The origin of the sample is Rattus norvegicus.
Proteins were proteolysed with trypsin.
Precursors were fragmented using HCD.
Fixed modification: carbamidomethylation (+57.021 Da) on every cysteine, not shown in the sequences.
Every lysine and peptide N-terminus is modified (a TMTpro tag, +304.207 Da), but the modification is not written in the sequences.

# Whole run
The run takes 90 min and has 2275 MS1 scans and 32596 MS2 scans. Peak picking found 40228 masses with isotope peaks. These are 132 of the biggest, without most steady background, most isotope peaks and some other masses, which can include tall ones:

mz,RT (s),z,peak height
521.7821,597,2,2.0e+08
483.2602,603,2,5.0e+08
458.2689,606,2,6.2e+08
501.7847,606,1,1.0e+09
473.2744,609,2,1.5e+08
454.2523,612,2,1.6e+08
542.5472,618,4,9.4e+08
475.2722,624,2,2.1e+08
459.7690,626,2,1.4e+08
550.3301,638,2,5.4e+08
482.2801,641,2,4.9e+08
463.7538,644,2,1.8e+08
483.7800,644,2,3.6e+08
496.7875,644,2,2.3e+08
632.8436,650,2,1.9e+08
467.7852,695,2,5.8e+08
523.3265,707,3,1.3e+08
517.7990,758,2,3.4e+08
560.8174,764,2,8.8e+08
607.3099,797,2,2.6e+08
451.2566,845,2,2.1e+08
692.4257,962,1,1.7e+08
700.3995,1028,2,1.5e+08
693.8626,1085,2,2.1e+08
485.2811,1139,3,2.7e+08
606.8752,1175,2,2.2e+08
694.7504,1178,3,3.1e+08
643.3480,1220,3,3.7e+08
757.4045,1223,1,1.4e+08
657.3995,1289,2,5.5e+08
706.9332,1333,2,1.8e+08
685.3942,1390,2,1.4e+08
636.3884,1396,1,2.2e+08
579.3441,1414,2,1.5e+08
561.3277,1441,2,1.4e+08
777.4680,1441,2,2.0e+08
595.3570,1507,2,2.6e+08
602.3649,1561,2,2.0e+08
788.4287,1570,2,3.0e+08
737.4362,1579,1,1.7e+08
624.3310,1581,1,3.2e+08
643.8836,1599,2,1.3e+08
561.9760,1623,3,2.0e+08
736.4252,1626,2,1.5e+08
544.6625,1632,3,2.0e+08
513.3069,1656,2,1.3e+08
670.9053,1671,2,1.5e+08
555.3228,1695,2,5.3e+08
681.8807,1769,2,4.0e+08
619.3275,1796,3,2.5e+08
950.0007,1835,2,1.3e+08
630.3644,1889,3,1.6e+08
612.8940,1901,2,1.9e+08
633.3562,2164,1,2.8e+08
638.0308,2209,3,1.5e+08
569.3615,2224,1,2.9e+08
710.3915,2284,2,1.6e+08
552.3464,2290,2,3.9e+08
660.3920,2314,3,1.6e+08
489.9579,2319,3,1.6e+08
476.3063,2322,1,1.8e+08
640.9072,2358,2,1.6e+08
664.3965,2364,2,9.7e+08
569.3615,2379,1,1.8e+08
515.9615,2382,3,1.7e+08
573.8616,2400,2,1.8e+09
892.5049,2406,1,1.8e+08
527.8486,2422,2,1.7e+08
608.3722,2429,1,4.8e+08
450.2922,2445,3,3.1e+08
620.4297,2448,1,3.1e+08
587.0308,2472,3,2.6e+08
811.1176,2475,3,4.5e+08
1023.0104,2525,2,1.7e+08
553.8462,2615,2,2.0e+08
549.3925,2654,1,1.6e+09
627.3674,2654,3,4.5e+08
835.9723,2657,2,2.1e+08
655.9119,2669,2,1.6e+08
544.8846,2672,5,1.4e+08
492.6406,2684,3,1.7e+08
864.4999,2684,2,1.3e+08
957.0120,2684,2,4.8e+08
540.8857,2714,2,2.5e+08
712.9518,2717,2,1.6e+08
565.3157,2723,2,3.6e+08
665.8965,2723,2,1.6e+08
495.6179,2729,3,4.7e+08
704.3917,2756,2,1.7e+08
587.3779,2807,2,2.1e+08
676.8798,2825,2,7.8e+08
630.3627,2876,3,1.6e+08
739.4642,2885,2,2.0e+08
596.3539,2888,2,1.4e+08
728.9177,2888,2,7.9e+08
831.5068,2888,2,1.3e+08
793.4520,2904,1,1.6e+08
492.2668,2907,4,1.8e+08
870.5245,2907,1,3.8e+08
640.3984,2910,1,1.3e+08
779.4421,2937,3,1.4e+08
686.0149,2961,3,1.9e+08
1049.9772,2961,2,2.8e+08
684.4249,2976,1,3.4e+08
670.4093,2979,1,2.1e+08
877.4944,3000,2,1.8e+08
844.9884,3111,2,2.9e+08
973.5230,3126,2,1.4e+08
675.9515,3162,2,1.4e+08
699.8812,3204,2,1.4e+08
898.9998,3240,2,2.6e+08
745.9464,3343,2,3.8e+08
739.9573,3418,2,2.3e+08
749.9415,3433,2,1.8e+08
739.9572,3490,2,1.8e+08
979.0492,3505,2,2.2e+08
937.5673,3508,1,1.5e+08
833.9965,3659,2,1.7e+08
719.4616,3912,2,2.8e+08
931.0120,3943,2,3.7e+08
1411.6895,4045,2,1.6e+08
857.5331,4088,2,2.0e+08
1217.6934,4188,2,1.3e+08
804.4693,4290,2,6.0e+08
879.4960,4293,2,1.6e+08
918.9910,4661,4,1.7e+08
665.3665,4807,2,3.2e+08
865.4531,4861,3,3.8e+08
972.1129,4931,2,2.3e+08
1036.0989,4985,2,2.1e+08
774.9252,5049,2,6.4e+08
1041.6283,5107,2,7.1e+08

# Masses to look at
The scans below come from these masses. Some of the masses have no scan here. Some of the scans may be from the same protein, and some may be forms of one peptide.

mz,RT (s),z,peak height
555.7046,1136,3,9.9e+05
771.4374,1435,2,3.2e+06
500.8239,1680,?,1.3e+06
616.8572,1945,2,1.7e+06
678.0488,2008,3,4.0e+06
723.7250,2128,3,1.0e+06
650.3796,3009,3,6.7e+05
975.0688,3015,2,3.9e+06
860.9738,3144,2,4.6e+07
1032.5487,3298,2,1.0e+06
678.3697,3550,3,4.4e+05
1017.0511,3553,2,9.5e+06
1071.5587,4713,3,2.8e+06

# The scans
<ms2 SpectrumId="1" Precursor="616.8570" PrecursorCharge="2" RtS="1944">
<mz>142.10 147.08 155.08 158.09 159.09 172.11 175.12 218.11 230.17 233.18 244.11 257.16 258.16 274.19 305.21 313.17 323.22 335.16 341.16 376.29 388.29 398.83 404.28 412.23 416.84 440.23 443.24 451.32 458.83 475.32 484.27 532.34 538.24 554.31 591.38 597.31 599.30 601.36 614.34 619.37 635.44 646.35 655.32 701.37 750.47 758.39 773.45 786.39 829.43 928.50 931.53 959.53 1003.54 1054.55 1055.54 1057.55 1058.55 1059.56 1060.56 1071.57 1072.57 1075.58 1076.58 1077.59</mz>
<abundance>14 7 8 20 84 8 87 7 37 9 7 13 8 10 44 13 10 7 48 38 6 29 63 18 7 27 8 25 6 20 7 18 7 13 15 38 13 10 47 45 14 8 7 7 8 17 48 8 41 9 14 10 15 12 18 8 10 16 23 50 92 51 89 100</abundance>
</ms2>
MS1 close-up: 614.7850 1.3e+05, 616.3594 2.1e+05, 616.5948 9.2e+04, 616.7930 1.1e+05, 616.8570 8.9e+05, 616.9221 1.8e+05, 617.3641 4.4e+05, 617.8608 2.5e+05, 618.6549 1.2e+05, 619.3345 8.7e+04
Potential peptides:
* VAGSPGWVR: 99%
Source protein: Amino acid transporter heavy chain SLC3A2 (Slc3a2, Q794F9)
What each peak is: 175.12 = y1 | 274.19 = y2 | 614.34 = y5 | 701.37 = y6 | 758.39 = y7 | 829.43 = y8 | 404.28 = b1 | 475.32 = b2 | 532.34 = b3 | 619.37 = b4 | 773.45 = b6 | 959.53 = b7 | 158.09 = y1-NH3 | 257.16 = y2-NH3 | 443.24 = y3-NH3 | 597.31 = y5-NH3 | 601.36 = b4-H2O | 376.29 = a1 | 591.38 = a4 | 931.53 = a7 | 341.16 = internal PGW | 440.23 = internal PGWV | 159.09 = Imm-W | 305.21 = tag ion

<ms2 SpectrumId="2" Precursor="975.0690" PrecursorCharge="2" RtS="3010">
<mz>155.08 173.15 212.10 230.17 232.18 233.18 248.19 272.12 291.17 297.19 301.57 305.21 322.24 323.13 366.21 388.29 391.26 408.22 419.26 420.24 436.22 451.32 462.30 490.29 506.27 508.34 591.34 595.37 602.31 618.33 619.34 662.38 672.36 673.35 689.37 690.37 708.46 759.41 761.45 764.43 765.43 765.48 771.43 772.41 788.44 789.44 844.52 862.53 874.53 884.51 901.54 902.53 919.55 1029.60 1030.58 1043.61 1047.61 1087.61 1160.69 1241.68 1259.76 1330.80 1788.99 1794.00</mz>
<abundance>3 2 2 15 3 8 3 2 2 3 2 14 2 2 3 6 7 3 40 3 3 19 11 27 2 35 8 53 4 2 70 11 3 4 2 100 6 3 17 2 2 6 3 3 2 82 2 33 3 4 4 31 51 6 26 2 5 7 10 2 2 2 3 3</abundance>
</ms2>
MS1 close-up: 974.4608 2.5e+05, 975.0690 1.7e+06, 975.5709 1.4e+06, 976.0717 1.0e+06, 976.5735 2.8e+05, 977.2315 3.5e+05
Potential peptides:
* NAEAVLQGPGISGK: 99%
Source protein: Protein flightless-1 homolog (Flii, Q5RKI5)
What each peak is: 451.32 = y1 | 508.34 = y2 | 595.37 = y3 | 708.46 = y4 | 765.48 = y5 | 862.53 = y6 | 919.55 = y7 | 1047.61 = y8 | 1160.69 = y9 | 1259.76 = y10 | 1330.80 = y11 | 419.26 = b1 | 490.29 = b2 | 619.34 = b3 | 690.37 = b4 | 789.44 = b5 | 902.53 = b6 | 1030.58 = b7 | 1087.61 = b8 | 1241.68 = b10 | 844.52 = y6-H2O | 901.54 = y7-H2O | 1029.60 = y8-H2O | 602.31 = b3-NH3 | 672.36 = b4-H2O | 673.35 = b4-NH3 | 771.43 = b5-H2O | 772.41 = b5-NH3 | 884.51 = b6-H2O | 391.26 = a1 | 462.30 = a2 | 591.34 = a3 | 662.38 = a4 | 761.45 = a5 | 874.53 = a6 | 155.08 = internal GP | 212.10 = internal GPG | 272.12 = internal AEA | 305.21 = tag ion

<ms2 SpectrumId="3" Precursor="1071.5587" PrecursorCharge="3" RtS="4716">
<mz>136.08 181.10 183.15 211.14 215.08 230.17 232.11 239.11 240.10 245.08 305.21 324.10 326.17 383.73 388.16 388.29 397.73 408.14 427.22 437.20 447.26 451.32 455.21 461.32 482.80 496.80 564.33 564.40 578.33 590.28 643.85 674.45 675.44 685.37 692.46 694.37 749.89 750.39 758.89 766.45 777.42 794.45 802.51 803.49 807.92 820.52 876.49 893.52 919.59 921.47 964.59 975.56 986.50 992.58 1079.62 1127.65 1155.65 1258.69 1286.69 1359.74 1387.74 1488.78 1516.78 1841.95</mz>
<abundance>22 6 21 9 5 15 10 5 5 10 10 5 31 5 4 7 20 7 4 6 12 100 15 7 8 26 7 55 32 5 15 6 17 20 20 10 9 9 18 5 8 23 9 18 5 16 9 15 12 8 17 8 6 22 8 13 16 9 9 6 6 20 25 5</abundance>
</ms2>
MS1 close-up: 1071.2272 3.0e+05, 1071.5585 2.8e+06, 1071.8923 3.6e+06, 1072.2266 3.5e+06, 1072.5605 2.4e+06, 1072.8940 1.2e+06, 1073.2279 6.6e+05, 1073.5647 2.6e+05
Potential peptides:
* RGFEVVYMTEPIDEYCVQQLK: 99%
Source protein: Heat shock protein HSP 90-beta (Hsp90ab1, P34058)
What each peak is: 451.32 = y1 | 564.40 = y2 | 692.46 = y3 | 820.52 = y4 | 919.59 = y5 | 1079.62 = y6 | 461.32 = b1 | 794.45 = b4 | 397.73 = b4^2+ | 893.52 = b5 | 447.26 = b5^2+ | 992.58 = b6 | 496.80 = b6^2+ | 1155.65 = b7 | 578.33 = b7^2+ | 1286.69 = b8 | 643.85 = b8^2+ | 1387.74 = b9 | 694.37 = b9^2+ | 1516.78 = b10 | 758.89 = b10^2+ | 1841.95 = b13 | 921.47 = b13^2+ | 674.45 = y3-H2O | 675.44 = y3-NH3 | 802.51 = y4-H2O | 803.49 = y4-NH3 | 777.42 = b4-NH3 | 876.49 = b5-NH3 | 975.56 = b6-NH3 | 685.37 = b9-H2O^2+ | 749.89 = b10-H2O^2+ | 766.45 = a4 | 964.59 = a6 | 1127.65 = a7 | 1258.69 = a8 | 1359.74 = a9 | 1488.78 = a10 | 183.15 = internal PI-CO | 211.14 = internal PI | 245.08 = internal DE | 324.10 = internal YC | 326.17 = internal PID | 388.16 = internal CVQ | 408.14 = internal DEY | 455.21 = internal EPID | 136.08 = Imm-Y | 305.21 = tag ion | 750.39 = b10-H2O^2+ iso1

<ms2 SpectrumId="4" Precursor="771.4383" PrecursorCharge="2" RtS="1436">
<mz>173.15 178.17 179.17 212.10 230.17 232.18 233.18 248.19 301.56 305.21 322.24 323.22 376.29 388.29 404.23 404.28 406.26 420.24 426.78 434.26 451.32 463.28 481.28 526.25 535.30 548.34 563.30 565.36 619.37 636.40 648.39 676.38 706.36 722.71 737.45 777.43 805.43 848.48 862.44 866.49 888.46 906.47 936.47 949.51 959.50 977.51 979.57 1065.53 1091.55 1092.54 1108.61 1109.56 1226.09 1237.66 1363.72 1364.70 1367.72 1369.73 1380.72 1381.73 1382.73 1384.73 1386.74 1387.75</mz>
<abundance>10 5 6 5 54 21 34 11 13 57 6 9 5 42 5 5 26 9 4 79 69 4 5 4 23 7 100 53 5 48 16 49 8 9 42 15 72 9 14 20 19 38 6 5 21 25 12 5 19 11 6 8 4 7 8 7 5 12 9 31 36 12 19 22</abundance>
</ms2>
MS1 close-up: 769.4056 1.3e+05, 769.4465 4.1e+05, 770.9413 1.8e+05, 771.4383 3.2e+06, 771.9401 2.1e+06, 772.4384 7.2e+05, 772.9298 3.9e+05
Potential peptides:
* EELETANK: 99%
Source protein: DNA topoisomerase 2 (Top2b, A0A8I5Y7L4)
What each peak is: 451.32 = y1 | 565.36 = y2 | 636.40 = y3 | 737.45 = y4 | 866.49 = y5 | 979.57 = y6 | 1108.61 = y7 | 434.26 = b1 | 563.30 = b2 | 676.38 = b3 | 805.43 = b4 | 906.47 = b5 | 977.51 = b6 | 1091.55 = b7 | 548.34 = y2-NH3 | 619.37 = y3-NH3 | 848.48 = y5-H2O | 888.46 = b5-H2O | 959.50 = b6-H2O | 406.26 = a1 | 535.30 = a2 | 648.39 = a3 | 777.43 = a4 | 949.51 = a6 | 305.21 = tag ion

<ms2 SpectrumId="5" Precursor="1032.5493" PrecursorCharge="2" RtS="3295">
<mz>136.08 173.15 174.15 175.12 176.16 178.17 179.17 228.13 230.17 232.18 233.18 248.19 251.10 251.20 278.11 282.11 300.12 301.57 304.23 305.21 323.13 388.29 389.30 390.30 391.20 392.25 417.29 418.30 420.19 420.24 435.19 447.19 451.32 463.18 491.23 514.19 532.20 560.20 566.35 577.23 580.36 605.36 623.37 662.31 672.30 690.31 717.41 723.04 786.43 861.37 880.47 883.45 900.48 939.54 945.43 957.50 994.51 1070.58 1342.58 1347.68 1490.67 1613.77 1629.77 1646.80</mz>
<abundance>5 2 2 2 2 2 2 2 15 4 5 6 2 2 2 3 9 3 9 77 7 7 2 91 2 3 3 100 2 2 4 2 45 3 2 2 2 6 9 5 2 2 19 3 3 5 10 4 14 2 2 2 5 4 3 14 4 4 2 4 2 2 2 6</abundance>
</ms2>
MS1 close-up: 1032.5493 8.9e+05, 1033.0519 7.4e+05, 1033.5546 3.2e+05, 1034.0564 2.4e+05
Potential peptides:
* IPSDYNLGNYGDK: 99%
Source protein: Leucine-rich repeat-containing protein 7 (Lrrc7, P70587)
What each peak is: 451.32 = y1 | 566.35 = y2 | 623.37 = y3 | 786.43 = y4 | 900.48 = y5 | 957.50 = y6 | 1070.58 = y7 | 1347.68 = y9 | 1646.80 = y12 | 418.30 = b1 | 717.41 = b4 | 880.47 = b5 | 994.51 = b6 | 1613.77 = b12 | 605.36 = y3-H2O | 883.45 = y5-NH3 | 1629.77 = y12-NH3 | 390.30 = a1 | 228.13 = internal NL | 278.11 = internal YN | 282.11 = internal PSD-H2O | 300.12 = internal PSD | 391.20 = internal YNL | 463.18 = internal PSDY | 577.23 = internal PSDYN | 690.31 = internal PSDYNL | 136.08 = Imm-Y | 305.21 = tag ion

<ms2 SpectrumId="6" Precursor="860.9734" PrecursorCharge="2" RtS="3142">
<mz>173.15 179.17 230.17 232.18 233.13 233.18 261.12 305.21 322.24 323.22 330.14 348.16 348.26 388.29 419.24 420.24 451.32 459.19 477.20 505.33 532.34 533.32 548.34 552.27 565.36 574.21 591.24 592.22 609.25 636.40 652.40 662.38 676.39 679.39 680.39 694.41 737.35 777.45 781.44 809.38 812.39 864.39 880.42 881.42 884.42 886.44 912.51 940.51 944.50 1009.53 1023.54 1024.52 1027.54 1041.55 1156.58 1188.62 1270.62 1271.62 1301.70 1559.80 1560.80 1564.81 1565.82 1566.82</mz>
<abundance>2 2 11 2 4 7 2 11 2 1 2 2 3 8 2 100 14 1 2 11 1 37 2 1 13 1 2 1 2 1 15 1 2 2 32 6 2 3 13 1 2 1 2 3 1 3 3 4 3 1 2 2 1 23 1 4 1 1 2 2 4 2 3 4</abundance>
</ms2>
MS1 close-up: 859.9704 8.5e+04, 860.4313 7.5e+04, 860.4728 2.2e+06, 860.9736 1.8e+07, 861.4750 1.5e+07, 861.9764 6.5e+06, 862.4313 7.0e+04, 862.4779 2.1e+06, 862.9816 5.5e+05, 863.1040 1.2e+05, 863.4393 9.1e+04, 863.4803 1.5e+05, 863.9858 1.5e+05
Potential peptides:
* DIFPYSENK: 99%
Source protein: PC4 and SFRS1-interacting protein (Psip1, Q812D1)
What each peak is: 451.32 = y1 | 565.36 = y2 | 694.41 = y3 | 781.44 = y4 | 944.50 = y5 | 1041.55 = y6 | 1188.62 = y7 | 1301.70 = y8 | 420.24 = b1 | 533.32 = b2 | 680.39 = b3 | 777.45 = b4 | 940.51 = b5 | 1027.54 = b6 | 1156.58 = b7 | 1270.62 = b8 | 548.34 = y2-NH3 | 676.39 = y3-H2O | 1023.54 = y6-H2O | 1024.52 = y6-NH3 | 662.38 = b3-H2O | 1009.53 = b6-H2O | 505.33 = a2 | 652.40 = a3 | 912.51 = a5 | 233.13 = internal PY-CO | 261.12 = internal PY | 330.14 = internal PYS-H2O | 348.16 = internal PYS | 477.20 = internal PYSE | 591.24 = internal PYSEN | 305.21 = tag ion | 1271.62 = b8 iso1

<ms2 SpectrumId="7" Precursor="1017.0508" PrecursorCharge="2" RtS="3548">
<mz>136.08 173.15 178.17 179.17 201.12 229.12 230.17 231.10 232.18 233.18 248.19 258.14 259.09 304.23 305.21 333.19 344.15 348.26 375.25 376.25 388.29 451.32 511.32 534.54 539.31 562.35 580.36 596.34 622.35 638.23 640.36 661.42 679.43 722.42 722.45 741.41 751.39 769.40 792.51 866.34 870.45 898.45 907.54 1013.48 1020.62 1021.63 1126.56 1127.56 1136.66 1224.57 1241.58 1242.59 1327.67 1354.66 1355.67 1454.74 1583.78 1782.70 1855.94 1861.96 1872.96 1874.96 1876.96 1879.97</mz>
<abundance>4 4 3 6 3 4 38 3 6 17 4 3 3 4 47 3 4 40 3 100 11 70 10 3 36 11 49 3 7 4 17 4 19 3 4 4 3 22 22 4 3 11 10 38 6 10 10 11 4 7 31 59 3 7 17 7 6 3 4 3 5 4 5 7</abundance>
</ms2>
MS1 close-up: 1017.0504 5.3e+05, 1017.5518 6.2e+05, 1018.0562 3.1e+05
Potential peptides:
* AYTEEDLDLVEK: 99%
Source protein: C-1-tetrahydrofolate synthase, cytoplasmic (Mthfd1, P27653)
What each peak is: 451.32 = y1 | 580.36 = y2 | 679.43 = y3 | 792.51 = y4 | 907.54 = y5 | 1020.62 = y6 | 376.25 = b1 | 539.31 = b2 | 640.36 = b3 | 769.40 = b4 | 898.45 = b5 | 1013.48 = b6 | 1126.56 = b7 | 1241.58 = b8 | 1354.66 = b9 | 562.35 = y2-H2O | 661.42 = y3-H2O | 622.35 = b3-H2O | 751.39 = b4-H2O | 348.26 = a1 | 511.32 = a2 | 741.41 = a4 | 870.45 = a5 | 201.12 = internal DL-CO | 229.12 = internal DL | 231.10 = internal TE | 259.09 = internal EE | 344.15 = internal DLD | 136.08 = Imm-Y | 305.21 = tag ion | 1127.56 = b7 iso1

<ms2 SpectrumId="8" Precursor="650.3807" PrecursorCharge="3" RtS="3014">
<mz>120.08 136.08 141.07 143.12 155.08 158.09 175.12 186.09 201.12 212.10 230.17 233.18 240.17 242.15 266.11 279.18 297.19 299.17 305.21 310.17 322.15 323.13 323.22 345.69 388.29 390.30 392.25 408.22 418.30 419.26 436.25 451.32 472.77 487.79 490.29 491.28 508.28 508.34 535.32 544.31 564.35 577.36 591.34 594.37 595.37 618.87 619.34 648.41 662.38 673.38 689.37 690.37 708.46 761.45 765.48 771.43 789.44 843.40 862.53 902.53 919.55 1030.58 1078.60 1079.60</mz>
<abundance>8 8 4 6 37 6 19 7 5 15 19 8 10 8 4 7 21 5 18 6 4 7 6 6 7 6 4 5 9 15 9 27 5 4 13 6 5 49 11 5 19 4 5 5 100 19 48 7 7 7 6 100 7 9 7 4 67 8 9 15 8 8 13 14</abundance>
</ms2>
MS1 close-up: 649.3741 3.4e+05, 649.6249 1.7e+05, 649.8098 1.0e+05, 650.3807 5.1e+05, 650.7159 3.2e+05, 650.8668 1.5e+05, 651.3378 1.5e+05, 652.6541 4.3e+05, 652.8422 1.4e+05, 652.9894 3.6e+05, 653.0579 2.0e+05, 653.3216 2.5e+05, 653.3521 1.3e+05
The same neutral mass as scan 2, at another charge and at about the same time. Shared peaks include that scan's b7, y1, y2, y3, y4, y5, y6 and y7.
Potential peptides:
* NAEAVLQGPGISGK: 99%
Source protein: Protein flightless-1 homolog (Flii, Q5RKI5)
What each peak is: 451.32 = y1 | 508.34 = y2 | 595.37 = y3 | 708.46 = y4 | 765.48 = y5 | 862.53 = y6 | 919.55 = y7 | 419.26 = b1 | 490.29 = b2 | 619.34 = b3 | 690.37 = b4 | 789.44 = b5 | 902.53 = b6 | 1030.58 = b7 | 577.36 = y3-H2O | 771.43 = b5-H2O | 591.34 = a3 | 662.38 = a4 | 761.45 = a5 | 155.08 = internal GP | 158.09 = internal QG-CO | 186.09 = internal QG | 201.12 = internal IS | 212.10 = internal GPG | 242.15 = internal LQ | 299.17 = internal LQG | 305.21 = tag ion

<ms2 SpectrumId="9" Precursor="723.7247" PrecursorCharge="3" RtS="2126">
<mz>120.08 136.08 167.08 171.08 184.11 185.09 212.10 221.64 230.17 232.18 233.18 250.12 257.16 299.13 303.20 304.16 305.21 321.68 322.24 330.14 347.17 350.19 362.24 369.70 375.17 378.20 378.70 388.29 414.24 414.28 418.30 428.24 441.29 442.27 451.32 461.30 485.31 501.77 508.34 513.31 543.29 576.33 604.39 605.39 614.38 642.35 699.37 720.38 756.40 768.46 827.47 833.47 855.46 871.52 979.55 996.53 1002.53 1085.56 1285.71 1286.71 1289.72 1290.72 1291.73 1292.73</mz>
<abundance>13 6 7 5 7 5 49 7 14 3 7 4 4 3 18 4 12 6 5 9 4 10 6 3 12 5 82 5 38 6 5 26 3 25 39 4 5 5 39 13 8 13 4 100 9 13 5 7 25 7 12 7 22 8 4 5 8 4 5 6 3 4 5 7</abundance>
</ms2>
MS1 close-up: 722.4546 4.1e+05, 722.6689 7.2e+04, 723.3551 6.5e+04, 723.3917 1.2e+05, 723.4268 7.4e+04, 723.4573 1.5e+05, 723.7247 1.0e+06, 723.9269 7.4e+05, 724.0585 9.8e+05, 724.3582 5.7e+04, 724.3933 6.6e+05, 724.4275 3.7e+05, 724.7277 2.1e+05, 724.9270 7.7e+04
Potential peptides:
* HAEGGVFTSPNYPGK: 99%
Source protein: Neuropilin and tolloid-like protein 1 (Neto1, D4AAD6)
What each peak is: 451.32 = y1 | 508.34 = y2 | 605.39 = y3 | 303.20 = y3^2+ | 768.46 = y4 | 979.55 = y6 | 442.27 = b1 | 221.64 = b1^2+ | 513.31 = b2 | 257.16 = b2^2+ | 642.35 = b3 | 321.68 = b3^2+ | 699.37 = b4 | 350.19 = b4^2+ | 756.40 = b5 | 378.70 = b5^2+ | 855.46 = b6 | 428.24 = b6^2+ | 1002.53 = b7 | 501.77 = b7^2+ | 369.70 = b5-H2O^2+ | 1085.56 = b8-H2O | 543.29 = b8-H2O^2+ | 414.28 = a1 | 485.31 = a2 | 827.47 = a6 | 167.08 = internal SP-H2O | 184.11 = internal PN-CO | 185.09 = internal SP | 212.10 = internal PN | 299.13 = internal SPN | 375.17 = internal PNY | 120.08 = Imm-F | 136.08 = Imm-Y | 305.21 = tag ion

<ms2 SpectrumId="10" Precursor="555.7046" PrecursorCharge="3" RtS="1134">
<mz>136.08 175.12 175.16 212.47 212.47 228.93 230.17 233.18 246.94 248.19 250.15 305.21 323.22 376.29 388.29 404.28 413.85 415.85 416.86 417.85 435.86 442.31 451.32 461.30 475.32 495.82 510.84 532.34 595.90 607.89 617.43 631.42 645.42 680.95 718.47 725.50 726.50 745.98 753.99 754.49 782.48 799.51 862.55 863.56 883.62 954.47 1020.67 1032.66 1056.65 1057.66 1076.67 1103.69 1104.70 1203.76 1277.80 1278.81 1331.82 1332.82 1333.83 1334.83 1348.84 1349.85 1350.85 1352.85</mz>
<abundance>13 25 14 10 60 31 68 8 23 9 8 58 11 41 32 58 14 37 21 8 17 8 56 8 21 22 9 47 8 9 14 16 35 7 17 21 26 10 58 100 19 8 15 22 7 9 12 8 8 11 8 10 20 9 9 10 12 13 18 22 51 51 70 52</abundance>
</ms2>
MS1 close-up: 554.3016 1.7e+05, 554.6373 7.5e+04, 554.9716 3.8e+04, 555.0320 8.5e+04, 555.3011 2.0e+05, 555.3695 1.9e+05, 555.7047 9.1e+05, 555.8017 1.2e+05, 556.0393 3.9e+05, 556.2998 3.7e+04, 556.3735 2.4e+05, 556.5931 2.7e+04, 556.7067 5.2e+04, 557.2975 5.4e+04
Potential peptides:
* VAGIHKK: 99%
Source protein: Large ribosomal subunit protein eL13 (Rpl13, P41123)
What each peak is: 451.32 = y1 | 883.62 = y2 | 442.31 = y2^2+ | 1020.67 = y3 | 510.84 = y3^2+ | 595.90 = y5^2+ | 631.42 = y6^2+ | 404.28 = b1 | 475.32 = b2 | 532.34 = b3 | 645.42 = b4 | 782.48 = b5 | 607.89 = b6^2+ | 376.29 = a1 | 617.43 = a4 | 754.49 = a5 | 305.21 = tag ion

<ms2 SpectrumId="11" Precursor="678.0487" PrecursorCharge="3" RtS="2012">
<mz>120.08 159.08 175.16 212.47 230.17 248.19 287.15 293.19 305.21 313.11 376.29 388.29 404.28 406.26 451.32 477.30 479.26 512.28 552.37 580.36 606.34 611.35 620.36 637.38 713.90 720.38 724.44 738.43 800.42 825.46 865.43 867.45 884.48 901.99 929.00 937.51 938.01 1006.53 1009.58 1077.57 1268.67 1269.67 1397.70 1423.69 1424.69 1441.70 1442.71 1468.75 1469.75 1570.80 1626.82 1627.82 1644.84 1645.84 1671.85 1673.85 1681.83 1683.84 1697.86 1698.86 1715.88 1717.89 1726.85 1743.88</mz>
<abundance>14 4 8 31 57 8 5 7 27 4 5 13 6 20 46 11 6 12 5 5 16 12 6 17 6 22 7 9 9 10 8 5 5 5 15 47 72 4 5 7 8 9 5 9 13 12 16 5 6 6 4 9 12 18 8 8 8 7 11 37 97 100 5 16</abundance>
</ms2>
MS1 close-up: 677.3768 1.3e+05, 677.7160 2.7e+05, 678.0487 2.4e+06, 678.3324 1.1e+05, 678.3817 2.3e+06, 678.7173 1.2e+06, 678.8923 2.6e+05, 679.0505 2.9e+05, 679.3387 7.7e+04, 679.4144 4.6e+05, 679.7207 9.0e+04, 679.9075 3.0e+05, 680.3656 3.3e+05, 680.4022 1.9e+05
Potential peptides:
* TAENFRALSTGEK: 99%
Source protein: Peptidyl-prolyl cis-trans isomerase A (Ppia, P10111)
What each peak is: 451.32 = y1 | 580.36 = y2 | 637.38 = y3 | 738.43 = y4 | 825.46 = y5 | 1009.58 = y7 | 713.90 = y10^2+ | 406.26 = b1 | 477.30 = b2 | 606.34 = b3 | 720.38 = b4 | 867.45 = b5 | 512.28 = b6^2+ | 620.36 = y3-NH3 | 1006.53 = b6-NH3 | 1077.57 = b7-NH3 | 120.08 = Imm-F | 305.21 = tag ion

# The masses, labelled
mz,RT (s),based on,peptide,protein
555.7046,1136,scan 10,VAGIHKK,Rpl13
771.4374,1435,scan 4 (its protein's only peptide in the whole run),EELETANK,Top2b (rests on one peptide)
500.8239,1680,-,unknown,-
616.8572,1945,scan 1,VAGSPGWVR,Slc3a2
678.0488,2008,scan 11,TAENFRALSTGEK,Ppia
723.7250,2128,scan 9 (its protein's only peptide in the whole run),HAEGGVFTSPNYPGK,Neto1 (rests on one peptide)
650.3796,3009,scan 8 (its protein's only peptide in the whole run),NAEAVLQGPGISGK,Flii (rests on one peptide)
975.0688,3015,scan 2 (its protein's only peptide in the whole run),NAEAVLQGPGISGK,Flii (rests on one peptide)
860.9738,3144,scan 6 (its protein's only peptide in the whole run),DIFPYSENK,Psip1 (rests on one peptide)
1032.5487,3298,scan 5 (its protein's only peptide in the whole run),IPSDYNLGNYGDK,Lrrc7 (rests on one peptide)
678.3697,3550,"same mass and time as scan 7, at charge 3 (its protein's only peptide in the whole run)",AYTEEDLDLVEK,Mthfd1 (rests on one peptide)
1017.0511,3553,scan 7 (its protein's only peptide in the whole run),AYTEEDLDLVEK,Mthfd1 (rests on one peptide)
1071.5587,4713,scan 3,RGFEVVYMTEPIDEYCVQQLK,Hsp90ab1